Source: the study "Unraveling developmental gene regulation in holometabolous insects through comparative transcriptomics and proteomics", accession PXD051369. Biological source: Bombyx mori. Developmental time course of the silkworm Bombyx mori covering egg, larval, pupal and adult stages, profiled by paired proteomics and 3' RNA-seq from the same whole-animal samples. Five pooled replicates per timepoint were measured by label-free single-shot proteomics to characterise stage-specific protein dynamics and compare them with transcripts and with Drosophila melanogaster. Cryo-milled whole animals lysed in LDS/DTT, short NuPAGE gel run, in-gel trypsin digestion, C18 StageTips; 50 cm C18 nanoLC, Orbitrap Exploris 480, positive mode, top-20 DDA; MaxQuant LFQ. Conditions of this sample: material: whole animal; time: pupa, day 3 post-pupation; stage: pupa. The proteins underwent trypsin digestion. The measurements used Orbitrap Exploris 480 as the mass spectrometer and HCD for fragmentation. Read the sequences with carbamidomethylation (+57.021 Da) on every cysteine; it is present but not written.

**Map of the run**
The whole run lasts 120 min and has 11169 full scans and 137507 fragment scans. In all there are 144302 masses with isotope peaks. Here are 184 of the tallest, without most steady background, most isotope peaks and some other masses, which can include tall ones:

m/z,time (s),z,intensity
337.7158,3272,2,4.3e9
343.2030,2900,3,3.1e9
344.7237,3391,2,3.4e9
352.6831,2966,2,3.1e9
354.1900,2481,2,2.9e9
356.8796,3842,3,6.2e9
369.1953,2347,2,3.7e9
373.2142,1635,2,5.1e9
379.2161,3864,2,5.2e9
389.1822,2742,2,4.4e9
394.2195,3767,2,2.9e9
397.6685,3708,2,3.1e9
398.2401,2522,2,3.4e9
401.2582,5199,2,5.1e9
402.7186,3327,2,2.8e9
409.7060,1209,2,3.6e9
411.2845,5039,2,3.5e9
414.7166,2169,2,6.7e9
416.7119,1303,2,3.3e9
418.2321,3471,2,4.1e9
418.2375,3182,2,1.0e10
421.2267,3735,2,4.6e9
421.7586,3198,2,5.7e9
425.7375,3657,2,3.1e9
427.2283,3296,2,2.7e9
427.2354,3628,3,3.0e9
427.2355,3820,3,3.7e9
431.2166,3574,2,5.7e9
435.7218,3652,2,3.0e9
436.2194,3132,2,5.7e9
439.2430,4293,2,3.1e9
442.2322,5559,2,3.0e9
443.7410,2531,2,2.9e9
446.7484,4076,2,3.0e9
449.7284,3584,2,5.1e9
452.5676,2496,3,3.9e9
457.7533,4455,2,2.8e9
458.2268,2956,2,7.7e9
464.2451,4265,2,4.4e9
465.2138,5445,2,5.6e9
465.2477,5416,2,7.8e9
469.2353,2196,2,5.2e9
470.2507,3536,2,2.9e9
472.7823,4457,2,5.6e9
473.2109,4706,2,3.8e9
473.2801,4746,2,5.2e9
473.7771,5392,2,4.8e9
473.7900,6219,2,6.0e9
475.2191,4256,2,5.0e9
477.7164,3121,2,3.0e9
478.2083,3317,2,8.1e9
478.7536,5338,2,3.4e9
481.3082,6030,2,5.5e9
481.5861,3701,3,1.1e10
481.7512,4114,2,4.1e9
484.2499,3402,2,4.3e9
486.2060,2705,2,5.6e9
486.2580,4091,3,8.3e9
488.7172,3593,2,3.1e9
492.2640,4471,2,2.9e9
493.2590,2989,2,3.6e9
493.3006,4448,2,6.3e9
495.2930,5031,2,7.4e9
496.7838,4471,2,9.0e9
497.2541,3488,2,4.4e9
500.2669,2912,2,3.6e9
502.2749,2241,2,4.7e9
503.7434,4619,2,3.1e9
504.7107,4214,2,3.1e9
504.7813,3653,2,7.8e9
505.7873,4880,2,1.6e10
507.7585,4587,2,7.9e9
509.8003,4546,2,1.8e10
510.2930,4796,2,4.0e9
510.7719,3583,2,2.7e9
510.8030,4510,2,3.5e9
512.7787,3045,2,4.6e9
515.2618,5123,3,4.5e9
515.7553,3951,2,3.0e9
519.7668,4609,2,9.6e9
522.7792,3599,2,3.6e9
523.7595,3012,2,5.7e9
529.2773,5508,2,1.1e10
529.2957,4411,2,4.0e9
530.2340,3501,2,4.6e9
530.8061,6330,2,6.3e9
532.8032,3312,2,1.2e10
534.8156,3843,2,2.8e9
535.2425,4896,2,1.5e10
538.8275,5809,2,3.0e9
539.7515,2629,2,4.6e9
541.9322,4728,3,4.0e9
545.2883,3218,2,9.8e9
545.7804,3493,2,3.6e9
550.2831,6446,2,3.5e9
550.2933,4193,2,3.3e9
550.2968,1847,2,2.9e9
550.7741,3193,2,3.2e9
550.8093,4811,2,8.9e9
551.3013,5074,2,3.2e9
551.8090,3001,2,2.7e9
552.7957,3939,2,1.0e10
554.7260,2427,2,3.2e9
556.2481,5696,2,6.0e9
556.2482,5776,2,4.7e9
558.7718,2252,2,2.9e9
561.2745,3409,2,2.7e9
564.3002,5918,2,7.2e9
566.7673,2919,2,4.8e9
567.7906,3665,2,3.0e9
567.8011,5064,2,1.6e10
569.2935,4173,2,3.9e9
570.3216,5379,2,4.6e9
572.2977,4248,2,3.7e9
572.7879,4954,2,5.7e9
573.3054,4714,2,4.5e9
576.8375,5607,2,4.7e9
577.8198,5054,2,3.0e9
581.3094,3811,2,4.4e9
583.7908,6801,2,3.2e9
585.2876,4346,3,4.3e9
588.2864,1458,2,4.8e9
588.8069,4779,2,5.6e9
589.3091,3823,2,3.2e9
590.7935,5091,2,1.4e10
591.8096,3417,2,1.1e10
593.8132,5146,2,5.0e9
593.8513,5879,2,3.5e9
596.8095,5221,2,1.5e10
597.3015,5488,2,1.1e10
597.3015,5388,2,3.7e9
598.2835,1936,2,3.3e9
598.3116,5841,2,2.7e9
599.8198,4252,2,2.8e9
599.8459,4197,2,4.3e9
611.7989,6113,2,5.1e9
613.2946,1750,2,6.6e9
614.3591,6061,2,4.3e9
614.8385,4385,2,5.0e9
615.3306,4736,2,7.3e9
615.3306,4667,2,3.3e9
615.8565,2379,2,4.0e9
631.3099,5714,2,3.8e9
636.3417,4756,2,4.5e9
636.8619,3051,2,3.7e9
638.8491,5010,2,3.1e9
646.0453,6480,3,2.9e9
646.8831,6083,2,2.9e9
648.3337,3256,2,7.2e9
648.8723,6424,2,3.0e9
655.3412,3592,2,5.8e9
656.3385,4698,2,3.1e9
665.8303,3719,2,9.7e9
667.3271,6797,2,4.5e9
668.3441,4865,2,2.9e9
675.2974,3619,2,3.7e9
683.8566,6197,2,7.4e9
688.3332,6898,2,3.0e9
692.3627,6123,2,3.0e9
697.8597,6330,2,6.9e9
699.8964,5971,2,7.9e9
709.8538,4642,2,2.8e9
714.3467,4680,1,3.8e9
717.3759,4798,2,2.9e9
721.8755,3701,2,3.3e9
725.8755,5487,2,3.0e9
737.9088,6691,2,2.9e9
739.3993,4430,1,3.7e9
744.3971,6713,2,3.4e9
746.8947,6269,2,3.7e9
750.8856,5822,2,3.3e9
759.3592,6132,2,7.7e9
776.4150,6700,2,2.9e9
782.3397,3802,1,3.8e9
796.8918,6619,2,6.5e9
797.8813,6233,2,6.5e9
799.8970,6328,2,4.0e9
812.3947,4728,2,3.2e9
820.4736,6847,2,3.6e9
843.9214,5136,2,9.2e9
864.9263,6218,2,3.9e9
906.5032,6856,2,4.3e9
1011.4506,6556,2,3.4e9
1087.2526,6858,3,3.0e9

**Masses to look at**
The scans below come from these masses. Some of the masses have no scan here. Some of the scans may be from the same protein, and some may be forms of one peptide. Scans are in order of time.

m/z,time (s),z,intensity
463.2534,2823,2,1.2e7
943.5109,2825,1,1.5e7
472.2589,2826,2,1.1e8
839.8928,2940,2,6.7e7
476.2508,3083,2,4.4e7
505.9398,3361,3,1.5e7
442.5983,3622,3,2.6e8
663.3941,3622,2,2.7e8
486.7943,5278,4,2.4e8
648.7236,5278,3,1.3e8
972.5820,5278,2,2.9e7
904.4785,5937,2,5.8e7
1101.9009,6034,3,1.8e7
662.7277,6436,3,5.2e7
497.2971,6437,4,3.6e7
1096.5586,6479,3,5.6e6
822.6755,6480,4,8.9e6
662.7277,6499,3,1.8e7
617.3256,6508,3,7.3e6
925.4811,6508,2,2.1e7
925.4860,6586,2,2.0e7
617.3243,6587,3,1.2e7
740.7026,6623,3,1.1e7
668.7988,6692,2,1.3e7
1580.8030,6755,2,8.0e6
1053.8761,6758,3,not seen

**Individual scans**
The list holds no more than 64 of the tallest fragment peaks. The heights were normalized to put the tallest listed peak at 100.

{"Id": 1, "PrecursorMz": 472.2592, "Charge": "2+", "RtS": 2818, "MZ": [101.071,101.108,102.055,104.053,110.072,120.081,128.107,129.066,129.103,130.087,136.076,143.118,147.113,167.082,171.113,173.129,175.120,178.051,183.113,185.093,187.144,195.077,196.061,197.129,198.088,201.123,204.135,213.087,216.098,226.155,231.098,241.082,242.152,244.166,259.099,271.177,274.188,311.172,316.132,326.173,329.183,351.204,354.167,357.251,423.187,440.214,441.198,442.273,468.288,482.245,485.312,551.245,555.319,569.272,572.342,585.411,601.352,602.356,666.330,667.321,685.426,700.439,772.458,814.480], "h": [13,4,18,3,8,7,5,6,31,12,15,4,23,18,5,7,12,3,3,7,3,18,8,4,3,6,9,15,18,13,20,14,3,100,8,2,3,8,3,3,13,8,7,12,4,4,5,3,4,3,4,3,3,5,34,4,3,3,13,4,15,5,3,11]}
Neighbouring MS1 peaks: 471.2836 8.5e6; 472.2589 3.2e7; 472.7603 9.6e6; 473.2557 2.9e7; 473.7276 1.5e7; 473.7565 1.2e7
Proposed peptide: EELSQIPK
Estimated confidence: high
Source protein: Ornithine aminotransferase (101738901, A0A8R2ASW3)
Assignments: 101.071 -> immonium Q | 101.108 -> immonium K | 102.055 -> a1 | 129.103 -> y1-H2O | 130.087 -> y1-NH3 | 147.113 -> y1 | 173.129 -> int LS-CO | 183.113 -> int LS-H2O | 198.088 -> int SQ-H2O | 201.123 -> int LS | 216.098 -> int SQ | 226.155 -> y2-H2O | 231.098 -> a2 | 241.082 -> b2-H2O | 242.152 -> int QI | 244.166 -> y2 | 311.172 -> int LSQ-H2O | 329.183 -> int LSQ | 354.167 -> b3-H2O | 357.251 -> y3 | 441.198 -> b4-H2O | 468.288 -> y4-NH3 | 485.312 -> y4 | 555.319 -> y5-NH3 | 572.342 -> y5 | 685.426 -> y6

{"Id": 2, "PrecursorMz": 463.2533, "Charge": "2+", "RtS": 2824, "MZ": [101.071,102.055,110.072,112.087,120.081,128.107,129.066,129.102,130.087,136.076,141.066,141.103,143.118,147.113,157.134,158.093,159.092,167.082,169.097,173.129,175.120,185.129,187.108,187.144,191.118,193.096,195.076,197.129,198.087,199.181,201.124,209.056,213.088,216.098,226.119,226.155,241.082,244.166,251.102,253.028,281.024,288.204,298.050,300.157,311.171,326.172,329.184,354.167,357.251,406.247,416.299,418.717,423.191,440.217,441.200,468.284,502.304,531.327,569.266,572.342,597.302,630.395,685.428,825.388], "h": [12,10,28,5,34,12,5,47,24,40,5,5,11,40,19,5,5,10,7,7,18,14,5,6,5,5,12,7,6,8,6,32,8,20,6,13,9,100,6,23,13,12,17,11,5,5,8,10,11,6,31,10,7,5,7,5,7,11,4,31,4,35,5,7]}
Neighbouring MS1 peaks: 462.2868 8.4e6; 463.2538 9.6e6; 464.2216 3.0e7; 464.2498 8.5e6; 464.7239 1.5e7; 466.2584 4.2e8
Proposed peptide: EE[Dehydrated]LSQIPK
Estimated confidence: low
Other candidates: E[Dehydrated]ELSQIPK (low)
Source protein: Ornithine aminotransferase (101738901, A0A8R2ASW3)
Assignments, taking the likeliest candidate: 101.071 -> immonium Q | 102.055 -> a1 | 129.102 -> y1-H2O | 130.087 -> y1-NH3 | 147.113 -> y1 | 213.088 -> a2 | 226.155 -> y2-H2O | 241.082 -> b2 | 244.166 -> y2 | 311.171 -> int LSQ-H2O | 326.172 -> a3 | 329.184 -> int LSQ | 354.167 -> b3 | 357.251 -> y3 | 423.191 -> b4-H2O | 440.217 -> int E[Dehydrated]LSQ | 441.200 -> b4 | 468.284 -> y4-NH3 | 572.342 -> y5 | 685.428 -> y6

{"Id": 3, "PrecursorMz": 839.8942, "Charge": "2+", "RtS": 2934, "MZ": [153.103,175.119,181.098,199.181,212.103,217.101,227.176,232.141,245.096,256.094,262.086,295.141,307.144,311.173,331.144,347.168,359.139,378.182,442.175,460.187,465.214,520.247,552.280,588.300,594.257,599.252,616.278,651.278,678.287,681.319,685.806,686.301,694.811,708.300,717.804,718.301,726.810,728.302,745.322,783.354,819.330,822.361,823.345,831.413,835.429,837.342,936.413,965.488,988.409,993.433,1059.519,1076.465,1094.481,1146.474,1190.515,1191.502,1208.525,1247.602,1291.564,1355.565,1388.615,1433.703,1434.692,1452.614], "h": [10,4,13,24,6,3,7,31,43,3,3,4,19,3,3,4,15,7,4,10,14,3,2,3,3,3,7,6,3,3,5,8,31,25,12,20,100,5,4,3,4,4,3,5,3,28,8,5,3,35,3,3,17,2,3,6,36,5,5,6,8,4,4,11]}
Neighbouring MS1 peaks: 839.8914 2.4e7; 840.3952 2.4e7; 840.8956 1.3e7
Proposed peptide: LLPM[Oxidation]NTGVEGGESACK
Estimated confidence: high
Source protein: Ornithine aminotransferase (101738901, A0A8R2ASW3)
Assignments: 199.181 -> a2 | 217.101 -> int PM[Oxidation]-CO | 227.176 -> b2 | 245.096 -> int PM[Oxidation] | 262.086 -> int M[Oxidation]N | 307.144 -> y2 | 359.139 -> int PM[Oxidation]N | 378.182 -> y3 | 460.187 -> int PM[Oxidation]NT | 465.214 -> y4 | 594.257 -> y5 | 616.278 -> int PM[Oxidation]NTGV | 651.278 -> y6 | 678.287 -> y13++ | 694.811 -> y14-CH4SO++ | 708.300 -> y7 | 717.804 -> y14-H2O++ | 718.301 -> y14-NH3++ | 726.810 -> y14++ | 783.354 -> y15++ | 819.330 -> y8-H2O | 837.342 -> y8 | 936.413 -> y9 | 993.433 -> y10 | 1076.465 -> y11-H2O | 1094.481 -> y11 | 1190.515 -> y12-H2O | 1191.502 -> y12-NH3 | 1208.525 -> y12 | 1291.564 -> y13-CH4SO | 1355.565 -> y13 | 1388.615 -> y14-CH4SO | 1452.614 -> y14

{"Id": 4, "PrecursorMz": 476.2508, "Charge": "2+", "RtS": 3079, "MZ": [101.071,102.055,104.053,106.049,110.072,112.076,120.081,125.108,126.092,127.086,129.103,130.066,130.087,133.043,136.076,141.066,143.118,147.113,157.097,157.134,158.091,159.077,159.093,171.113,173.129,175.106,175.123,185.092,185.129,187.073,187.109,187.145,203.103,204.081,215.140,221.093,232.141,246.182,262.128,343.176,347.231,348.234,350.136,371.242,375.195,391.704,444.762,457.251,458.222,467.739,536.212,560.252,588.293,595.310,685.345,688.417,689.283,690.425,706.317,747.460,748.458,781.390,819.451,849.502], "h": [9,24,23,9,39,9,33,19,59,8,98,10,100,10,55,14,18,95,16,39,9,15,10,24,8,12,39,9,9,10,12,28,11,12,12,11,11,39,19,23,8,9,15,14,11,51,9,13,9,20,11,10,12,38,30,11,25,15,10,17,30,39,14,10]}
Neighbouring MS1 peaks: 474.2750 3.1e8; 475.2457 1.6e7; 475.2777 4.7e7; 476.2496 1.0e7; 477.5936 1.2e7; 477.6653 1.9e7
Proposed peptide: [Acetyl]-KWGYEVK
Estimated confidence: fairly high
Source protein: Ornithine aminotransferase (101738901, A0A8R2ASW3)
Assignments: 102.055 -> immonium E | 129.103 -> y1-H2O | 130.087 -> y1-NH3 | 136.076 -> immonium Y | 143.118 -> a1 | 147.113 -> y1 | 159.093 -> immonium W | 171.113 -> b1 | 246.182 -> y2 | 350.136 -> int GYE | 467.739 -> precursor-NH3++ | 536.212 -> int WGYE | 560.252 -> b4-NH3 | 595.310 -> y5 | 706.317 -> b5 | 781.390 -> y6

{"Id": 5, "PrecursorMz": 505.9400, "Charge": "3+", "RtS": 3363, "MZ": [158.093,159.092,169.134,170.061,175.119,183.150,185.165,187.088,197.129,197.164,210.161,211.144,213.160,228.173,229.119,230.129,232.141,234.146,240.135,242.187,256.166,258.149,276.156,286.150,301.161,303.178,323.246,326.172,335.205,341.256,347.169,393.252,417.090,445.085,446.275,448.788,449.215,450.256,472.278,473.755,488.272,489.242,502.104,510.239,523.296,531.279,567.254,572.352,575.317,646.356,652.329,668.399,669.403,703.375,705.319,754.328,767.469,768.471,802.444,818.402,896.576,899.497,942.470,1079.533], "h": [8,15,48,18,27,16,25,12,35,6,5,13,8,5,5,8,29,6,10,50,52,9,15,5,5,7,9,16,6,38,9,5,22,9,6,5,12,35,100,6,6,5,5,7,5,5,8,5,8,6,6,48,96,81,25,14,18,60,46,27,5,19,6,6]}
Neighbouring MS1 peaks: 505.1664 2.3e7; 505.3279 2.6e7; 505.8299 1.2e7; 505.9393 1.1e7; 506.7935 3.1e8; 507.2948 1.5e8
Proposed peptide: VLLDEKLSENAER
Estimated confidence: fairly high
Source protein: Ornithine aminotransferase (101738901, A0A8R2ASW3)
Assignments: 158.093 -> y1-NH3 | 175.119 -> y1 | 185.165 -> a2 | 213.160 -> b2 | 286.150 -> y2-H2O | 473.755 -> y8++ | 489.242 -> y4 | 652.329 -> y11++ | 705.319 -> y6 | 818.402 -> y7
Looks chimeric with: IPVGAETLGR, 2+, precursor 506.79. Ions: 211.144 -> b2 | 232.141 -> y2 | 446.275 -> y4 | 575.317 -> y5 | 646.356 -> y6 | 703.375 -> y7 | 802.444 -> y8 | 899.497 -> y9

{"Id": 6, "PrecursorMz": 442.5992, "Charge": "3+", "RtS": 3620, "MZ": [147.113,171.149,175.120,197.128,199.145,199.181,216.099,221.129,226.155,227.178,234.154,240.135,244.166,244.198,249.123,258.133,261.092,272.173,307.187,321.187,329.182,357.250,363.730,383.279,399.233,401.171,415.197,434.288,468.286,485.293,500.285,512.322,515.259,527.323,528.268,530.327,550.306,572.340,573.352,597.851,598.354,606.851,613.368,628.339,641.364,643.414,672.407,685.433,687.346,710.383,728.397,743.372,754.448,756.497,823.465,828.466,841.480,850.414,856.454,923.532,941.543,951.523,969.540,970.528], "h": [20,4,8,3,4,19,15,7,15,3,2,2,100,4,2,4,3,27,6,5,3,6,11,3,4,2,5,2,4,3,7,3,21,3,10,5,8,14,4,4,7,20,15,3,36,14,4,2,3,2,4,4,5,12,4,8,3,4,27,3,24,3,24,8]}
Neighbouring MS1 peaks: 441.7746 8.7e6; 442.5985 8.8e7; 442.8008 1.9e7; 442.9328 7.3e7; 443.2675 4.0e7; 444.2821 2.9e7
Compared with scan 1, the neutral mass is about 382.27 Da heavier. The peaks in common include scan 1's y1, y2, y3, y5 and y6.
Proposed peptide: ILREELSQIPK
Estimated confidence: high
Source protein: Ornithine aminotransferase (101738901, A0A8R2ASW3)
Assignments: 147.113 -> y1 | 199.181 -> a2 | 216.099 -> int SQ | 226.155 -> y2-H2O | 227.178 -> b2 | 244.166 -> y2 | 321.187 -> b5++ | 329.182 -> int LSQ | 357.250 -> y3 | 383.279 -> b3 | 399.233 -> int LRE | 415.197 -> int REE | 468.286 -> y4-NH3 | 512.322 -> b4 | 550.306 -> y9++ | 572.340 -> y5 | 597.851 -> y10-H2O++ | 606.851 -> y10++ | 613.368 -> a5 | 641.364 -> b5 | 685.433 -> y6 | 754.448 -> b6 | 823.465 -> b7-H2O | 841.480 -> b7 | 941.543 -> a8 | 951.523 -> b8-H2O | 969.540 -> b8

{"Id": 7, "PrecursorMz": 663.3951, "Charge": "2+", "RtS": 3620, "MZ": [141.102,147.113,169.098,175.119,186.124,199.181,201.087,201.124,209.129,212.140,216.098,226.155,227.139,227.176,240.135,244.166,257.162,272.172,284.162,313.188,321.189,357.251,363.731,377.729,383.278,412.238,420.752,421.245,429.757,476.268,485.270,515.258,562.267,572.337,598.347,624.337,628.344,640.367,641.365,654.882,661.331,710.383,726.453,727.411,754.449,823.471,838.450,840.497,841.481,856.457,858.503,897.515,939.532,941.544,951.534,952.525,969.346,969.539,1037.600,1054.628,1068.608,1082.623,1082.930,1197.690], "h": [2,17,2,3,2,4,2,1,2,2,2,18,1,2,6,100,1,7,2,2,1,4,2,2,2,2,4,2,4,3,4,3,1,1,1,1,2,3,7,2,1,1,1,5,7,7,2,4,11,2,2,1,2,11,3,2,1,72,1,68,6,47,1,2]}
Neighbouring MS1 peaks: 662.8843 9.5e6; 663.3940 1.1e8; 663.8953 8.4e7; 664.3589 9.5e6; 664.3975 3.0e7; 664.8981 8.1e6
Same neutral mass as scan 6, at another charge and at about the same time. Shared peaks include that scan's b5++, b6, b7, b8, y1, y2, y3 and y5.
Proposed peptide: ILREELSQIPK
Estimated confidence: high
Source protein: Ornithine aminotransferase (101738901, A0A8R2ASW3)
Assignments: 147.113 -> y1 | 199.181 -> a2 | 201.124 -> int LS | 216.098 -> int SQ | 226.155 -> y2-H2O | 227.139 -> y2-NH3 | 227.176 -> b2 | 244.166 -> y2 | 321.189 -> b5++ | 357.251 -> y3 | 377.729 -> b6++ | 383.278 -> b3 | 412.238 -> b7-H2O++ | 421.245 -> b7++ | 476.268 -> b8-H2O++ | 485.270 -> b8++ | 572.337 -> y5 | 598.347 -> y10-NH3++ | 624.337 -> b5-NH3 | 641.365 -> b5 | 654.882 -> precursor-NH3++ | 726.453 -> a6 | 754.449 -> b6 | 823.471 -> b7-H2O | 841.481 -> b7 | 941.544 -> a8 | 951.534 -> b8-H2O | 952.525 -> b8-NH3 | 969.539 -> b8 | 1054.628 -> a9 | 1082.623 -> b9

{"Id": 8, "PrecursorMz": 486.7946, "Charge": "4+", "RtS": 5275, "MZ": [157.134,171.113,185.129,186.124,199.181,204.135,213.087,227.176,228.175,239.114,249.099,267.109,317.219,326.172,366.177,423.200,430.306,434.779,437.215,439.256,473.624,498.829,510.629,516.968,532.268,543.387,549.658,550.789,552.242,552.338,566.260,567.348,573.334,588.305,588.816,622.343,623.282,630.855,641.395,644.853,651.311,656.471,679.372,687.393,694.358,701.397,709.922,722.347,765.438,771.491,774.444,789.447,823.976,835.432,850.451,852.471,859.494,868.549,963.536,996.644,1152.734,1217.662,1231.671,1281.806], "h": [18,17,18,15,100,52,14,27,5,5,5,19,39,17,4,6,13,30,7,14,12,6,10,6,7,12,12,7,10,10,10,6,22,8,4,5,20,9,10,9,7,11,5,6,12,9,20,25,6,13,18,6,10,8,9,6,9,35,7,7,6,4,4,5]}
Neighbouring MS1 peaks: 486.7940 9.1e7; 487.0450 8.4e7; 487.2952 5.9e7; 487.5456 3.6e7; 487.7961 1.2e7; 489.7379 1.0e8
Proposed peptide: LLAVEHEGVKPDILILGK
Estimated confidence: high
Source protein: Ornithine aminotransferase (101738901, A0A8R2ASW3)
Assignments: 157.134 -> int LA-CO | 171.113 -> int AV | 185.129 -> int LA | 186.124 -> y2-H2O | 199.181 -> a2 | 204.135 -> y2 | 213.087 -> int PD | 227.176 -> b2 | 239.114 -> int EH-CO | 249.099 -> int EH-H2O | 267.109 -> int EH | 317.219 -> y3 | 326.172 -> int PDI | 366.177 -> int VEH | 423.200 -> int HEGV | 430.306 -> y4 | 434.779 -> y8++ | 437.215 -> int AVEH | 439.256 -> int PDIL | 473.624 -> y13+++ | 498.829 -> y9++ | 543.387 -> y5 | 549.658 -> y15+++ | 552.338 -> int PDILI | 573.334 -> y16+++ | 641.395 -> y12++ | 644.853 -> b12++ | 656.471 -> y6 | 701.397 -> b13++ | 709.922 -> y13++ | 765.438 -> y14-H2O++ | 771.491 -> y7 | 774.444 -> y14++ | 823.976 -> y15++ | 859.494 -> y16++ | 868.549 -> y8 | 996.644 -> y9 | 1152.734 -> y11

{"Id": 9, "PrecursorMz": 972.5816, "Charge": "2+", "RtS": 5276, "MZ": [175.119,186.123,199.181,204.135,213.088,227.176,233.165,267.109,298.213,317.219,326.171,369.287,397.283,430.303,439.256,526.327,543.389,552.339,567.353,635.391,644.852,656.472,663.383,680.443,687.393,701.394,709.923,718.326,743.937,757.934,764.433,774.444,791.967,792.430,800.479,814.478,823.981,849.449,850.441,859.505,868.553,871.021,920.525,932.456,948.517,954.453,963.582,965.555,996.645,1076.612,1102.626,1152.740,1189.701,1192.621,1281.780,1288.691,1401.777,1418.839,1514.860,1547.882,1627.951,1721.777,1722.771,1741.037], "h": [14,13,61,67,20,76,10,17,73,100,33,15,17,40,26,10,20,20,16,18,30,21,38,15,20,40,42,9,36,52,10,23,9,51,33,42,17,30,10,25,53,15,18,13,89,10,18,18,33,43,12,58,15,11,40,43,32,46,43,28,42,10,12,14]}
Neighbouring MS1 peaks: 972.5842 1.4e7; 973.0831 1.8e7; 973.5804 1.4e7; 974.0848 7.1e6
The same neutral mass as scan 8, in a different charge state and at about the same time. Recurring here: scan 8's y6, y8, y9, y11, y13++, y14++, y15++ and y16++.
Proposed peptide: LLAVEHEGVKPDILILGK
Estimated confidence: high
Source protein: Ornithine aminotransferase (101738901, A0A8R2ASW3)
Assignments: 186.123 -> y2-H2O | 199.181 -> a2 | 204.135 -> y2 | 213.088 -> int PD | 227.176 -> b2 | 267.109 -> int EH | 298.213 -> b3 | 317.219 -> y3 | 326.171 -> int PDI | 369.287 -> a4 | 397.283 -> b4 | 430.303 -> y4 | 439.256 -> int PDIL | 526.327 -> b5 | 543.389 -> y5 | 552.339 -> int PDILI | 635.391 -> a6 | 644.852 -> b12++ | 656.472 -> y6 | 663.383 -> b6 | 701.394 -> b13++ | 709.923 -> y13++ | 757.934 -> b14++ | 764.433 -> a7 | 774.444 -> y14++ | 792.430 -> b7 | 814.478 -> b15++ | 823.981 -> y15++ | 849.449 -> b8 | 859.505 -> y16++ | 868.553 -> y8 | 871.021 -> b16++ | 920.525 -> a9 | 948.517 -> b9 | 963.582 -> precursor-H2O++ | 996.645 -> y9 | 1076.612 -> b10 | 1152.740 -> y11 | 1281.780 -> y12 | 1288.691 -> b12 | 1401.777 -> b13 | 1418.839 -> y13 | 1514.860 -> b14 | 1547.882 -> y14 | 1627.951 -> b15 | 1741.037 -> b16

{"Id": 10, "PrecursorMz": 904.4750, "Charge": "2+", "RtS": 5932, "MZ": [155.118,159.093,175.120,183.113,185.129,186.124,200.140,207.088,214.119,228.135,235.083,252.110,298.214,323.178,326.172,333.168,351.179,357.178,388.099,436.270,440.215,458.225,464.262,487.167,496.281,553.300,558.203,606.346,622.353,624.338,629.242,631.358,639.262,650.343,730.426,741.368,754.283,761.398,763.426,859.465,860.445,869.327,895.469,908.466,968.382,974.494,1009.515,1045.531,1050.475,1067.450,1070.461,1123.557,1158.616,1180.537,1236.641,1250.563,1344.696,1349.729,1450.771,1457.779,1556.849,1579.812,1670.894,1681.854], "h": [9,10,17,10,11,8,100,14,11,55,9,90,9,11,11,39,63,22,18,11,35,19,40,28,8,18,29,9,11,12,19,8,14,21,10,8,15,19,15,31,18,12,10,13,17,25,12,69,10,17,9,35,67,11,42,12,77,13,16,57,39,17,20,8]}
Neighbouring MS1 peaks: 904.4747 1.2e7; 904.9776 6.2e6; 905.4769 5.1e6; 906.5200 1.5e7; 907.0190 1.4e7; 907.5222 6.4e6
Proposed peptide: HNVLWIADEVQTGLGR
Estimated confidence: high
Source protein: Ornithine aminotransferase (101738901, A0A8R2ASW3)
Assignments: 159.093 -> immonium W | 175.120 -> y1 | 185.129 -> int IA | 186.124 -> int NV-CO | 200.140 -> int VQ-CO | 214.119 -> int NV | 228.135 -> int VQ | 235.083 -> b2-NH3 | 252.110 -> b2 | 333.168 -> b3-H2O | 351.179 -> b3 | 357.178 -> int EVQ | 436.270 -> a4 | 458.225 -> int EVQT | 464.262 -> b4 | 622.353 -> a5 | 631.358 -> y6 | 650.343 -> b5 | 730.426 -> y7 | 763.426 -> b6 | 859.465 -> y8 | 895.469 -> precursor-H2O++ | 974.494 -> y9 | 1045.531 -> y10 | 1158.616 -> y11 | 1344.696 -> y12 | 1457.779 -> y13 | 1556.849 -> y14 | 1670.894 -> y15

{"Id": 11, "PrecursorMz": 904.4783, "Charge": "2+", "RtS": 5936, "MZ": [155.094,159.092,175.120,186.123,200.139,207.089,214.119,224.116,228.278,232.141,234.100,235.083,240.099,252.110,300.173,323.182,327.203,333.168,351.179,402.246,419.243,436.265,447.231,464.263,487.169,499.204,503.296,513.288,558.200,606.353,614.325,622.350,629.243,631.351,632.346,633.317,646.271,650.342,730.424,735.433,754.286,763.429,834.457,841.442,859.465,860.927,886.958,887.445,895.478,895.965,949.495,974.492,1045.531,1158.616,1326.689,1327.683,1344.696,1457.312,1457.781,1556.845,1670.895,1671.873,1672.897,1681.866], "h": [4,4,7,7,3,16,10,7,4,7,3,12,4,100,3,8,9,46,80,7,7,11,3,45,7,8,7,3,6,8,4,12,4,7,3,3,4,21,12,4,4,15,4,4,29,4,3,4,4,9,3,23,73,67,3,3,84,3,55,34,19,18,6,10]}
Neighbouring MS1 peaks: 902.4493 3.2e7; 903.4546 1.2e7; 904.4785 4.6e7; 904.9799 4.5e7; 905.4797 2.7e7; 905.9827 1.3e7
The same precursor as scan 10 and at about the same time. Shared peaks include that scan's y8, y9, y10, y11, y12, y13, y14 and y15.
Proposed peptide: HNVLWIADEVQTGLGR
Estimated confidence: high
Source protein: Ornithine aminotransferase (101738901, A0A8R2ASW3)
Assignments: 159.092 -> immonium W | 175.120 -> y1 | 186.123 -> int NV-CO | 214.119 -> int NV | 224.116 -> a2 | 232.141 -> y2 | 234.100 -> b2-H2O | 235.083 -> b2-NH3 | 252.110 -> b2 | 300.173 -> int LW | 323.182 -> a3 | 327.203 -> int NVL | 333.168 -> b3-H2O | 351.179 -> b3 | 402.246 -> y4 | 436.265 -> a4 | 464.263 -> b4 | 503.296 -> y5 | 614.325 -> y6-NH3 | 622.350 -> a5 | 631.351 -> y6 | 633.317 -> b5-NH3 | 650.342 -> b5 | 730.424 -> y7 | 735.433 -> a6 | 763.429 -> b6 | 834.457 -> b7 | 859.465 -> y8 | 895.478 -> precursor-H2O++ | 895.965 -> precursor-NH3++ | 949.495 -> b8 | 974.492 -> y9 | 1045.531 -> y10 | 1158.616 -> y11 | 1326.689 -> y12-H2O | 1327.683 -> y12-H2O 13C | 1344.696 -> y12 | 1457.781 -> y13 | 1556.845 -> y14 | 1670.895 -> y15

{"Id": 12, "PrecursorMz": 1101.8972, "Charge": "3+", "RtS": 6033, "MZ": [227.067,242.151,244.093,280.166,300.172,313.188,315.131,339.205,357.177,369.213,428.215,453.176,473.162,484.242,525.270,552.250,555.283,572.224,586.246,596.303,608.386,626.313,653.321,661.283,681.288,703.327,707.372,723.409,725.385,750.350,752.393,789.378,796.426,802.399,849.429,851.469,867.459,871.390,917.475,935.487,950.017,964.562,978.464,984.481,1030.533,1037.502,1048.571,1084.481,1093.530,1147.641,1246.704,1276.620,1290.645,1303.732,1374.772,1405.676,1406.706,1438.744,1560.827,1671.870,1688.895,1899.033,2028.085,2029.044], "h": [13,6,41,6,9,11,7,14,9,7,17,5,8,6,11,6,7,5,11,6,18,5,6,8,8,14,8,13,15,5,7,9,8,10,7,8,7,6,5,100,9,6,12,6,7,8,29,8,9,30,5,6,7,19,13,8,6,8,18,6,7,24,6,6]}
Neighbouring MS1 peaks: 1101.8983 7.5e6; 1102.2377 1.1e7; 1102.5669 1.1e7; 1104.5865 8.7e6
Proposed peptide: ALQDPTVAAYM[Oxidation]VEPIQGEAGVVIPDDGYLKK
Estimated confidence: high
Source protein: Ornithine aminotransferase (101738901, A0A8R2ASW3)
Assignments: 242.151 -> int LQ | 244.093 -> int QD | 313.188 -> b3 | 315.131 -> int QGE | 339.205 -> int PIQ | 357.177 -> int LQD | 369.213 -> int PTVA | 428.215 -> b4 | 525.270 -> b5 | 596.303 -> int PIQGEA | 608.386 -> y5 | 626.313 -> b6 | 661.283 -> int PDDGYL | 707.372 -> b7-H2O | 723.409 -> y6 | 725.385 -> b7 | 796.426 -> b8 | 867.459 -> b9 | 917.475 -> y8-H2O | 935.487 -> y8 | 950.017 -> y18++ | 1030.533 -> b10 | 1048.571 -> y9 | 1147.641 -> y10 | 1246.704 -> y11 | 1276.620 -> b12 | 1303.732 -> y12 | 1374.772 -> y13 | 1405.676 -> b13 | 1438.744 -> y27++ | 1560.827 -> y15 | 1671.870 -> y16-NH3 | 1688.895 -> y16 | 1899.033 -> y18 | 2028.085 -> y19

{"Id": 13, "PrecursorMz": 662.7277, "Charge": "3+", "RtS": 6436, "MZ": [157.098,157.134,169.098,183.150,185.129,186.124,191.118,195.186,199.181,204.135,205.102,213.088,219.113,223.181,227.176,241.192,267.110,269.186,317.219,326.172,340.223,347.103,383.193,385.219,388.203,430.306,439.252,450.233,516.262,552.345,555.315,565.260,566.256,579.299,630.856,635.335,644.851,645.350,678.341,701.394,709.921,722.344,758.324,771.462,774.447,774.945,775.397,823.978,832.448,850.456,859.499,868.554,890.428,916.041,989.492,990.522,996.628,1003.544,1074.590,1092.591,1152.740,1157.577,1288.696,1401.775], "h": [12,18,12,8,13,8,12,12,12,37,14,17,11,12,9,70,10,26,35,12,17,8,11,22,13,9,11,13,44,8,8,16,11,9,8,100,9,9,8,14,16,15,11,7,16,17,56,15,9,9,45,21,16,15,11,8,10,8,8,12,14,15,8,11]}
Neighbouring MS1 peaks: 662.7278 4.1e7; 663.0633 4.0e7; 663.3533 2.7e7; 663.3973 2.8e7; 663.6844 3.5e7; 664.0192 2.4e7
Against scan 8, this peptide measures about 42.01 Da heavier. Recurring here: scan 8's y3, y4, y8, y11, y13++, y14++, y15++ and y16++. Moved by the same mass: that scan's b2 to 269.186.
Proposed peptide: [Acetyl]-LLAVEHEGVKPDILILGK
Estimated confidence: medium
Source protein: Ornithine aminotransferase (101738901, A0A8R2ASW3), if the peptide is right
Assignments: 186.124 -> y2-H2O | 204.135 -> y2 | 241.192 -> a2 | 269.186 -> b2 | 317.219 -> y3 | 326.172 -> int PDI | 340.223 -> b3 | 430.306 -> y4 | 552.345 -> int PDILI | 709.921 -> y13++ | 774.447 -> y14++ | 774.945 -> y14++ 13C | 823.978 -> y15++ | 859.499 -> y16++ | 868.554 -> y8 | 916.041 -> y17++ | 990.522 -> b9 | 1152.740 -> y11

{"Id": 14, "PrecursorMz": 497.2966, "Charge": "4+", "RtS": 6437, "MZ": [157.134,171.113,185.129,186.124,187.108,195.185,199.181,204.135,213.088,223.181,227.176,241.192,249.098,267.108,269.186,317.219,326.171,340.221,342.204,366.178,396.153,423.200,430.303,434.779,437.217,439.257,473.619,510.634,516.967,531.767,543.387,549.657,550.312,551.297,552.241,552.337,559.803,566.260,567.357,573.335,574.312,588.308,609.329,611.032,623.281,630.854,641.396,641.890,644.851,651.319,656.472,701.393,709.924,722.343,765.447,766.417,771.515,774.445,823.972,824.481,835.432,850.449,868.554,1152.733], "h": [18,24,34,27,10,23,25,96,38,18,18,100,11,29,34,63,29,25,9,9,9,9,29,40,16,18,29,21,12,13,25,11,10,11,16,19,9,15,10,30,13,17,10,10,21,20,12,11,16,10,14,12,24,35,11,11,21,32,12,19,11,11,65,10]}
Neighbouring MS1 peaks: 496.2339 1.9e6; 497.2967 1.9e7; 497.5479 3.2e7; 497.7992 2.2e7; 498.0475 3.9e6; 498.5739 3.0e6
Relative to scan 8, the neutral mass is about 42.01 Da heavier. Recurring here: that scan's y11, y12++, y13++, y13+++, y14++, y15++, y15+++ and y16+++. Moved by the same mass: scan 8's b2 to 269.186.
Proposed peptide: [Acetyl]-LLAVEHEGVKPDILILGK
Estimated confidence: medium
Source protein: Ornithine aminotransferase (101738901, A0A8R2ASW3), if the peptide is right
Assignments: 157.134 -> int LA-CO | 171.113 -> int AV | 185.129 -> int LA | 186.124 -> y2-H2O | 187.108 -> y2-NH3 | 199.181 -> int IL-CO | 204.135 -> y2 | 213.088 -> int PD | 227.176 -> int IL | 241.192 -> a2 | 249.098 -> int EH-H2O | 267.108 -> int EH | 269.186 -> b2 | 317.219 -> y3 | 326.171 -> int PDI | 340.221 -> b3 | 342.204 -> int DIL | 366.178 -> int VEH | 396.153 -> int EHE | 423.200 -> int HEGV | 430.303 -> y4 | 434.779 -> y8++ | 437.217 -> int AVEH | 439.257 -> int PDIL | 473.619 -> y13+++ | 543.387 -> y5 | 549.657 -> y15+++ | 551.297 -> b10-NH3++ | 552.337 -> int PDILI | 573.335 -> y16+++ | 611.032 -> y17+++ | 641.396 -> y12++ | 656.472 -> y6 | 709.924 -> y13++ | 765.447 -> y14-H2O++ | 774.445 -> y14++ | 823.972 -> y15++ | 824.481 -> y15++ 13C | 868.554 -> y8 | 1152.733 -> y11

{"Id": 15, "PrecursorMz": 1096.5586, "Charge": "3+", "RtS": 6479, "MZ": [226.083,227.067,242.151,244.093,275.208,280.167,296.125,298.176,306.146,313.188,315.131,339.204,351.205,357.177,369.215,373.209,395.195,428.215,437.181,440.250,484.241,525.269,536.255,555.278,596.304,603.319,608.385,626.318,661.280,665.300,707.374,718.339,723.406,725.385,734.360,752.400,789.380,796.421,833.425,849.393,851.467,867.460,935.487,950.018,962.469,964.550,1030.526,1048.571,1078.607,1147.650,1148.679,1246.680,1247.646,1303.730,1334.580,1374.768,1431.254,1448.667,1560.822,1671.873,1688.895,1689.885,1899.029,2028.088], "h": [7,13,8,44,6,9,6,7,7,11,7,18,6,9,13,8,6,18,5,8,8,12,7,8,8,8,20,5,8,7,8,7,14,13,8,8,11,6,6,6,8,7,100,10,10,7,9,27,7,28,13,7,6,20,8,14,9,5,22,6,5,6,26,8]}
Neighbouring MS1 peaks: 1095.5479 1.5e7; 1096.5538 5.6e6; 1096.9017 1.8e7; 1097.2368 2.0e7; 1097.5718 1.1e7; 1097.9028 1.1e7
Relative to scan 12, this peptide measures about 16.02 Da lighter. Shared peaks include that scan's y10, y12, y13, y15, y16, y18, y18++ and y19.
Proposed peptide: ALQDPTVAAYMVEPIQGEAGVVIPDDGYLKK
Estimated confidence: fairly high
Source protein: Ornithine aminotransferase (101738901, A0A8R2ASW3)
Assignments: 242.151 -> int LQ | 244.093 -> int QD | 275.208 -> y2 | 280.167 -> int PTV-H2O | 298.176 -> int PTV | 306.146 -> int AAY | 313.188 -> b3 | 315.131 -> int QGE | 339.204 -> int PIQ | 357.177 -> int LQD | 369.215 -> int PTVA | 428.215 -> b4 | 440.250 -> int PTVAA | 525.269 -> b5 | 596.304 -> int PIQGEA | 603.319 -> int PTVAAY | 608.385 -> y5 | 626.318 -> b6 | 661.280 -> int PDDGYL | 707.374 -> b7-H2O | 723.406 -> y6 | 725.385 -> b7 | 796.421 -> b8 | 867.460 -> b9 | 935.487 -> y8 | 950.018 -> y18++ | 1030.526 -> b10 | 1048.571 -> y9 | 1147.650 -> y10 | 1303.730 -> y12 | 1374.768 -> y13 | 1560.822 -> y15 | 1671.873 -> y16-NH3 | 1688.895 -> y16 | 1689.885 -> y16 13C | 1899.029 -> y18 | 2028.088 -> y19

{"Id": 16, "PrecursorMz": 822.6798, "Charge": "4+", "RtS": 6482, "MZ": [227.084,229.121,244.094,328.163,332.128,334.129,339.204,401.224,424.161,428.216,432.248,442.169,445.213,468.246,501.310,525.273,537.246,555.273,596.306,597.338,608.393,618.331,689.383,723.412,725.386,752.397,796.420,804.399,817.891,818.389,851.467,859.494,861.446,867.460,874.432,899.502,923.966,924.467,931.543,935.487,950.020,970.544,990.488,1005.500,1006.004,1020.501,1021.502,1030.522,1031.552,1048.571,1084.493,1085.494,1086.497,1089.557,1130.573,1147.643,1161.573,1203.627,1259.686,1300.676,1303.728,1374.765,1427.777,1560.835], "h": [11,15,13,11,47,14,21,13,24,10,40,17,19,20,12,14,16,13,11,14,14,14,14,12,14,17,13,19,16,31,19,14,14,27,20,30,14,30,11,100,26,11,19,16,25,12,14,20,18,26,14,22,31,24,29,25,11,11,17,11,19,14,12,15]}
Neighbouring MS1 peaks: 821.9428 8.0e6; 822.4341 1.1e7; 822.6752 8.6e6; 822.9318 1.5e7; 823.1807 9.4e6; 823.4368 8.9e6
Same neutral mass as scan 15, at another charge and at about the same time. Shared peaks include scan 15's y6, y8, y9, y10, y12, y13, y15 and y18++.
Proposed peptide: ALQDPTVAAYMVEPIQGEAGVVIPDDGYLKK
Estimated confidence: high
Source protein: Ornithine aminotransferase (101738901, A0A8R2ASW3)
Assignments: 339.204 -> int PIQ | 428.216 -> b4 | 468.246 -> y8++ | 525.273 -> b5 | 596.306 -> int PIQGEA | 723.412 -> y6 | 725.386 -> b7 | 796.420 -> b8 | 867.460 -> b9 | 935.487 -> y8 | 950.020 -> y18++ | 1030.522 -> b10 | 1031.552 -> y9-NH3 | 1048.571 -> y9 | 1147.643 -> y10 | 1161.573 -> b11 | 1303.728 -> y12 | 1374.765 -> y13 | 1560.835 -> y15
Looks chimeric with: IVMGICAPLAWPTSK, 2+, precursor 822.44. Ions: 401.224 -> b4 | 432.248 -> y4 | 618.331 -> y5 | 899.502 -> y8 | 970.544 -> y9 | 1130.573 -> y10 | 1300.676 -> y12

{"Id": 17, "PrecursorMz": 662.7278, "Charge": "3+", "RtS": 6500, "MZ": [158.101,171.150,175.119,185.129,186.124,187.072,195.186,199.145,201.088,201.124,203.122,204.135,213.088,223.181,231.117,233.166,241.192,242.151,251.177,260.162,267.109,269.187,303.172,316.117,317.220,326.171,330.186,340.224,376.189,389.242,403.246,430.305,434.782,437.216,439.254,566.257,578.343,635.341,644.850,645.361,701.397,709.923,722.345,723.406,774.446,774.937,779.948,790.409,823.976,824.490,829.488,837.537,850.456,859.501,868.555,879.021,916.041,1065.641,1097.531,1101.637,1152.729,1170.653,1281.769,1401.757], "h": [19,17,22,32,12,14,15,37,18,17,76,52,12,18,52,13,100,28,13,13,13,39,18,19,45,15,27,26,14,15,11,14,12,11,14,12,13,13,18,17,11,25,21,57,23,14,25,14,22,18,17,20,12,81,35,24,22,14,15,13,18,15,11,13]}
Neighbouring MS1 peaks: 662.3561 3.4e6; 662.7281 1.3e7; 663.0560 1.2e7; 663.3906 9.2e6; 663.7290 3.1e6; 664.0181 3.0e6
Against scan 8, the neutral mass is about 42.01 Da heavier. Recurring here: that scan's y4, y8, y8++, y11, y13++, y14++, y15++ and y16++. Moved by the same mass: that scan's b2 to 269.187.
Proposed peptide: [Acetyl]-LLAVEHEGVKPDILILGK
Estimated confidence: medium
Source protein: Ornithine aminotransferase (101738901, A0A8R2ASW3), if the peptide is right
Assignments: 186.124 -> y2-H2O | 204.135 -> y2 | 241.192 -> a2 | 251.177 -> b2-H2O | 269.187 -> b2 | 317.220 -> y3 | 326.171 -> int PDI | 340.224 -> b3 | 430.305 -> y4 | 434.782 -> y8++ | 437.216 -> int AVEH | 439.254 -> int PDIL | 709.923 -> y13++ | 774.446 -> y14++ | 823.976 -> y15++ | 859.501 -> y16++ | 868.555 -> y8 | 916.041 -> y17++ | 1152.729 -> y11 | 1281.769 -> y12

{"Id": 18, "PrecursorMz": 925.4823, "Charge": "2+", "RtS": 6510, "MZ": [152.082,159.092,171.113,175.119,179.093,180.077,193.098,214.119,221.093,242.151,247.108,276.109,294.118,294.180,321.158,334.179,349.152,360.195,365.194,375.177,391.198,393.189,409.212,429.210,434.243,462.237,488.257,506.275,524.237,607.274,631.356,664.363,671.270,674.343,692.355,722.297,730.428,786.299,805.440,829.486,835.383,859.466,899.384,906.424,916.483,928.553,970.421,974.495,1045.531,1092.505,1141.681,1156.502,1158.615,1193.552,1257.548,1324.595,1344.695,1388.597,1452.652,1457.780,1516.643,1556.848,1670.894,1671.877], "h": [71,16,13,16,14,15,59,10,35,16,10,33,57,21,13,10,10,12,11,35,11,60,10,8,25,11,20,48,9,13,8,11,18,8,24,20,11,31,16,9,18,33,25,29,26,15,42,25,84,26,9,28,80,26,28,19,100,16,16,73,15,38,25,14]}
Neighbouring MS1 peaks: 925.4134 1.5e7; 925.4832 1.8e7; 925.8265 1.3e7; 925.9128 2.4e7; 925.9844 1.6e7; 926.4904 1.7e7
Relative to scan 11, this peptide measures about 42.01 Da heavier. Recurring here: that scan's y8, y9, y10, y11, y12, y13, y14 and y15. Moved by the same mass: scan 11's b2 to 294.118, b3 to 393.189, b4 to 506.275, b5 to 692.355, b6 to 805.440.
Proposed peptide: [Acetyl]-HNVLWIADEVQTGLGR
Estimated confidence: fairly high
Source protein: Ornithine aminotransferase (101738901, A0A8R2ASW3)
Assignments: 152.082 -> a1 | 159.092 -> immonium W | 171.113 -> int GL | 175.119 -> y1 | 180.077 -> b1 | 214.119 -> int NV | 276.109 -> b2-H2O | 294.118 -> b2 | 365.194 -> a3 | 375.177 -> b3-H2O | 393.189 -> b3 | 506.275 -> b4 | 631.356 -> y6 | 664.363 -> a5 | 674.343 -> b11++ | 692.355 -> b5 | 730.428 -> y7 | 805.440 -> b6 | 859.466 -> y8 | 916.483 -> precursor-H2O++ | 974.495 -> y9 | 1045.531 -> y10 | 1158.615 -> y11 | 1344.695 -> y12 | 1457.780 -> y13 | 1556.848 -> y14 | 1670.894 -> y15

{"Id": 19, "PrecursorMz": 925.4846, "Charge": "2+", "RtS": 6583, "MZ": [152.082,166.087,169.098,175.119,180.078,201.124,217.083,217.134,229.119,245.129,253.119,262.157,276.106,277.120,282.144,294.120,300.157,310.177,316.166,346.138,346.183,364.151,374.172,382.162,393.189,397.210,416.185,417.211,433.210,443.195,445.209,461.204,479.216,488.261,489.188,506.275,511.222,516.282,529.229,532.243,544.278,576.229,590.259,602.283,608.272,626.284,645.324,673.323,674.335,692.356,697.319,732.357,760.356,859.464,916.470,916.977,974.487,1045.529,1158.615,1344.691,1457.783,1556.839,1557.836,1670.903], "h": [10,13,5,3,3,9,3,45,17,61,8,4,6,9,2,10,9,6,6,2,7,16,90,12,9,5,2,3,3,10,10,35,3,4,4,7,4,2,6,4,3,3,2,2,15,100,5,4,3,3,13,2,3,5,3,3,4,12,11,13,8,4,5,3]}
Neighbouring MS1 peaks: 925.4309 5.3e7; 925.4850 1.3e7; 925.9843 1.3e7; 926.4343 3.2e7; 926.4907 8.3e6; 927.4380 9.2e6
The same precursor as scan 18. Shared peaks include that scan's y8, y9, y10, y11, y12, y13, y14 and y15.
Proposed peptide: [Acetyl]-HNVLWIADEVQTGLGR
Estimated confidence: fairly high
Source protein: Ornithine aminotransferase (101738901, A0A8R2ASW3)
Assignments: 152.082 -> a1 | 175.119 -> y1 | 180.078 -> b1 | 276.106 -> b2-H2O | 294.120 -> b2 | 393.189 -> b3 | 488.261 -> b4-H2O | 506.275 -> b4 | 674.335 -> b11++ | 692.356 -> b5 | 859.464 -> y8 | 916.470 -> precursor-H2O++ | 916.977 -> precursor-NH3++ | 974.487 -> y9 | 1045.529 -> y10 | 1158.615 -> y11 | 1344.691 -> y12 | 1457.783 -> y13 | 1556.839 -> y14 | 1557.836 -> y14 13C | 1670.903 -> y15

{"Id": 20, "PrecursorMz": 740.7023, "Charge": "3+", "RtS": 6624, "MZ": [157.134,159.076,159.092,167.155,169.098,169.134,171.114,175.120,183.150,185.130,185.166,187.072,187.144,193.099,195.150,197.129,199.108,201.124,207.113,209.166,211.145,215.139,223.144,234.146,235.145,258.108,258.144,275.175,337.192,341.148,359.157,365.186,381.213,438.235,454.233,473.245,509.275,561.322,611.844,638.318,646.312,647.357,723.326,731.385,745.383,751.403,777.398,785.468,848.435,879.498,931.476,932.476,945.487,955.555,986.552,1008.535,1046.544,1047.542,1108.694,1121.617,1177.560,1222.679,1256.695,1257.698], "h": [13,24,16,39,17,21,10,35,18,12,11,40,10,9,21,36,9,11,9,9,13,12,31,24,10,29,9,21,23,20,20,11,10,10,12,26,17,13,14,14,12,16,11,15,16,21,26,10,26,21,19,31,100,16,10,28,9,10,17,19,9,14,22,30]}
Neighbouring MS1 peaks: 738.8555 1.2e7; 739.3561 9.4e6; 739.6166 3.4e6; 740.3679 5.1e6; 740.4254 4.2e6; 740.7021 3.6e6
Proposed peptide: GLMCAIVVDDSIPASELCLR as its M+1 isotope
Estimated confidence: fairly high
Source protein: Ornithine aminotransferase (101738901, A0A8R2ASW3)
Assignments: 171.114 -> b2 | 175.120 -> y1 | 473.245 -> y8++ | 561.322 -> y4 | 646.312 -> b6 | 745.383 -> b7 | 777.398 -> y6 | 848.435 -> y7 | 945.487 -> y8

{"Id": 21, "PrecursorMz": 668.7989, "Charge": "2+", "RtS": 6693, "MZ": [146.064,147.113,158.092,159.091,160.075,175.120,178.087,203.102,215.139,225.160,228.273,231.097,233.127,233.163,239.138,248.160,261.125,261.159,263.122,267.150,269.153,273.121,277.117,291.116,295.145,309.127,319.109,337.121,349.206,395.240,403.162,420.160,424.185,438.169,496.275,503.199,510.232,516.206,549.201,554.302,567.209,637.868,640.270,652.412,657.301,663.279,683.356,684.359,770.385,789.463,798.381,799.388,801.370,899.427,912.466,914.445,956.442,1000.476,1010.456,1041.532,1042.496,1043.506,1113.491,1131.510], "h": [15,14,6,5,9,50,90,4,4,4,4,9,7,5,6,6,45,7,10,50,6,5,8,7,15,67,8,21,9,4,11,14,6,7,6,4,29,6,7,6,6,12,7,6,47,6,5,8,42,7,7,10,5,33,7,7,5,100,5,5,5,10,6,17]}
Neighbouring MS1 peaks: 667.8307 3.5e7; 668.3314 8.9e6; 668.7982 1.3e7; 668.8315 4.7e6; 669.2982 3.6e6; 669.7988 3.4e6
Proposed peptide: [Acetyl]-YMTELFGYDR
Estimated confidence: fairly high
Source protein: Ornithine aminotransferase (101738901, A0A8R2ASW3)
Assignments: 158.092 -> y1-NH3 | 175.120 -> y1 | 178.087 -> a1 | 203.102 -> int TE-CO | 231.097 -> int TE | 233.163 -> int LF-CO | 261.159 -> int LF | 273.121 -> y2-NH3 | 309.127 -> a2 | 319.109 -> b2-H2O | 337.121 -> b2 | 420.160 -> b3-H2O | 438.169 -> b3 | 510.232 -> y4 | 549.201 -> b4-H2O | 567.209 -> b4 | 640.270 -> y5-NH3 | 657.301 -> y5 | 770.385 -> y6 | 899.427 -> y7 | 1000.476 -> y8 | 1131.510 -> y9

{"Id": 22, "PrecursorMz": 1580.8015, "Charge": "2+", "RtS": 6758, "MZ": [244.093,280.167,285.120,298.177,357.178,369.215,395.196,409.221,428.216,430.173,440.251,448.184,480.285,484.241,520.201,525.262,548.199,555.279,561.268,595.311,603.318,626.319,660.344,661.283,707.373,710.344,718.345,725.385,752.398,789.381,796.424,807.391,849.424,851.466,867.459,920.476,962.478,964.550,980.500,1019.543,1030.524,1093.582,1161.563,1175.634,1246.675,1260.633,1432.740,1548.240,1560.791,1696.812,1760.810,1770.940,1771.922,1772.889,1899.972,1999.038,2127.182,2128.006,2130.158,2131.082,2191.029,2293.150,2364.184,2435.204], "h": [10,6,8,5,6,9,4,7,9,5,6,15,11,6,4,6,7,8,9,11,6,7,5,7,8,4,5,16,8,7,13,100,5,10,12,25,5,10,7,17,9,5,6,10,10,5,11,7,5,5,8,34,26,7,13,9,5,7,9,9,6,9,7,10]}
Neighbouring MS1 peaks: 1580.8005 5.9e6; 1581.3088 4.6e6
Proposed peptide: ALQDPTVAAYMVEPIQGEAGVVIPDDGYLK as its M+1 isotope
Estimated confidence: high
Source protein: Ornithine aminotransferase (101738901, A0A8R2ASW3)
Assignments: 244.093 -> int QD | 280.167 -> int PTV-H2O | 298.177 -> int PTV | 357.178 -> int LQD | 369.215 -> int PTVA | 428.216 -> b4 | 440.251 -> int PTVAA | 480.285 -> y4 | 525.262 -> b5 | 548.199 -> int PDDGY | 595.311 -> y5 | 603.318 -> int PTVAAY | 626.319 -> b6 | 661.283 -> int PDDGYL | 707.373 -> b7-H2O | 710.344 -> y6 | 725.385 -> b7 | 789.381 -> y7-H2O | 796.424 -> b8 | 807.391 -> y7 | 867.459 -> b9 | 920.476 -> y8 | 1019.543 -> y9 | 1030.524 -> b10 | 1161.563 -> b11 | 1175.634 -> y11 | 1246.675 -> y12 | 1260.633 -> b12 | 1432.740 -> y14 | 1560.791 -> y15 | 1770.940 -> y17 | 1899.972 -> y18 | 1999.038 -> y19 | 2293.150 -> y21 | 2364.184 -> y22 | 2435.204 -> y23

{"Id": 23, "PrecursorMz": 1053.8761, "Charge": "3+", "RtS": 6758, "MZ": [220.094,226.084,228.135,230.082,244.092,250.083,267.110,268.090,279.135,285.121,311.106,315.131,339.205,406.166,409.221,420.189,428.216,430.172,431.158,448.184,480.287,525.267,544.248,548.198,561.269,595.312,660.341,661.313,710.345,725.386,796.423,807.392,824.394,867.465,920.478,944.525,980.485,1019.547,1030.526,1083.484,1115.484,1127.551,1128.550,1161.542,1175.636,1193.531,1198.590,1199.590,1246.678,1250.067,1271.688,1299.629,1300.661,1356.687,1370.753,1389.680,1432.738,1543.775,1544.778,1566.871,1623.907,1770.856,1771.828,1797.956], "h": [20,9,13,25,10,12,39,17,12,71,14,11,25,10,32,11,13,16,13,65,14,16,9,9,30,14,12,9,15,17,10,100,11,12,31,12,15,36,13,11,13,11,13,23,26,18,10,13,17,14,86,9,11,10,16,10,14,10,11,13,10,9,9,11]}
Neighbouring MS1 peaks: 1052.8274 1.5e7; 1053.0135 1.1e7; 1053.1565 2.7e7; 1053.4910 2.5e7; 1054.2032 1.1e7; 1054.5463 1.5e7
Against scan 15, the neutral mass is about 128.05 Da lighter. The peaks in common include scan 15's b4, b5, b7, b8, b9 and b10.
Proposed peptide: ALQDPTVAAYMVEPIQGEAGVVIPDDGYLK
Estimated confidence: fairly high
Source protein: Ornithine aminotransferase (101738901, A0A8R2ASW3)
Assignments: 228.135 -> int AGV | 315.131 -> int QGE | 339.205 -> int PIQ | 428.216 -> b4 | 480.287 -> y4 | 525.267 -> b5 | 548.198 -> int PDDGY | 595.312 -> y5 | 710.345 -> y6 | 725.386 -> b7 | 796.423 -> b8 | 807.392 -> y7 | 867.465 -> b9 | 920.478 -> y8 | 1019.547 -> y9 | 1030.526 -> b10 | 1175.636 -> y11 | 1246.678 -> y12 | 1389.680 -> b13 | 1432.738 -> y14 | 1543.775 -> y15-NH3 | 1544.778 -> y29++
Looks chimeric with: YM[Oxidation]SSGPVVPMVWEGLNVVK, 2+, precursor 1054.54. Ions: 311.106 -> b2 | 944.525 -> y8 | 1271.688 -> y11 | 1370.753 -> y12 | 1566.871 -> y14 | 1623.907 -> y15 | 1797.956 -> y17

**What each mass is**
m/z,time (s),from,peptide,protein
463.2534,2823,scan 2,EE[Dehydrated]LSQIPK (site uncertain),Ornithine aminotransferase (A0A8R2ASW3)
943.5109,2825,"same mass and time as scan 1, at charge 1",EELSQIPK,Ornithine aminotransferase (A0A8R2ASW3)
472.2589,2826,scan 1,EELSQIPK,Ornithine aminotransferase (A0A8R2ASW3)
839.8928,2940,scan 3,LLPM[Oxidation]NTGVEGGESACK,Ornithine aminotransferase (A0A8R2ASW3)
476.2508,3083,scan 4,[Acetyl]-KWGYEVK,Ornithine aminotransferase (A0A8R2ASW3)
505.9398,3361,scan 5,VLLDEKLSENAER,Ornithine aminotransferase (A0A8R2ASW3)
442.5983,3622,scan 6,ILREELSQIPK,Ornithine aminotransferase (A0A8R2ASW3)
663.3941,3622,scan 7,ILREELSQIPK,Ornithine aminotransferase (A0A8R2ASW3)
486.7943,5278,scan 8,LLAVEHEGVKPDILILGK,Ornithine aminotransferase (A0A8R2ASW3)
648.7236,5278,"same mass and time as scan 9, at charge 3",LLAVEHEGVKPDILILGK,Ornithine aminotransferase (A0A8R2ASW3)
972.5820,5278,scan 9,LLAVEHEGVKPDILILGK,Ornithine aminotransferase (A0A8R2ASW3)
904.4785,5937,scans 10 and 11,HNVLWIADEVQTGLGR,Ornithine aminotransferase (A0A8R2ASW3)
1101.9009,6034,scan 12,ALQDPTVAAYM[Oxidation]VEPIQGEAGVVIPDDGYLKK,Ornithine aminotransferase (A0A8R2ASW3)
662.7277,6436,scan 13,[Acetyl]-LLAVEHEGVKPDILILGK (uncertain),"Ornithine aminotransferase (A0A8R2ASW3), if the peptide is right"
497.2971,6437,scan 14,[Acetyl]-LLAVEHEGVKPDILILGK (uncertain),"Ornithine aminotransferase (A0A8R2ASW3), if the peptide is right"
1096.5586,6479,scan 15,ALQDPTVAAYMVEPIQGEAGVVIPDDGYLKK,Ornithine aminotransferase (A0A8R2ASW3)
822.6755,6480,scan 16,ALQDPTVAAYMVEPIQGEAGVVIPDDGYLKK,Ornithine aminotransferase (A0A8R2ASW3)
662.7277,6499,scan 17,[Acetyl]-LLAVEHEGVKPDILILGK (uncertain),"Ornithine aminotransferase (A0A8R2ASW3), if the peptide is right"
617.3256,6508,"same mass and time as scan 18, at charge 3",[Acetyl]-HNVLWIADEVQTGLGR,Ornithine aminotransferase (A0A8R2ASW3)
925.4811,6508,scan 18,[Acetyl]-HNVLWIADEVQTGLGR,Ornithine aminotransferase (A0A8R2ASW3)
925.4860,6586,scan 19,[Acetyl]-HNVLWIADEVQTGLGR,Ornithine aminotransferase (A0A8R2ASW3)
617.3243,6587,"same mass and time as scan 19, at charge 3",[Acetyl]-HNVLWIADEVQTGLGR,Ornithine aminotransferase (A0A8R2ASW3)
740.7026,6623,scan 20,GLMCAIVVDDSIPASELCLR as its M+1 isotope,Ornithine aminotransferase (A0A8R2ASW3)
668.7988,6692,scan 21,[Acetyl]-YMTELFGYDR,Ornithine aminotransferase (A0A8R2ASW3)
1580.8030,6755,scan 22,ALQDPTVAAYMVEPIQGEAGVVIPDDGYLK as its M+1 isotope,Ornithine aminotransferase (A0A8R2ASW3)
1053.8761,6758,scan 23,ALQDPTVAAYMVEPIQGEAGVVIPDDGYLK,Ornithine aminotransferase (A0A8R2ASW3)

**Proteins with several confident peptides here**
- Scans 1, 2, 3, 4, 5, 6, 7, 8, 9, 10, 11, 12, 15, 16, 18, 19, 20, 21, 22 and 23: 11 peptides of Ornithine aminotransferase (101738901, A0A8R2ASW3). These scans cover residues 94-119, 123-129, 186-216, 224-239, 243-260, 307-319, 323-333 and 343-362 of its 407 residues. Scans 13, 14 and 17 may belong here too.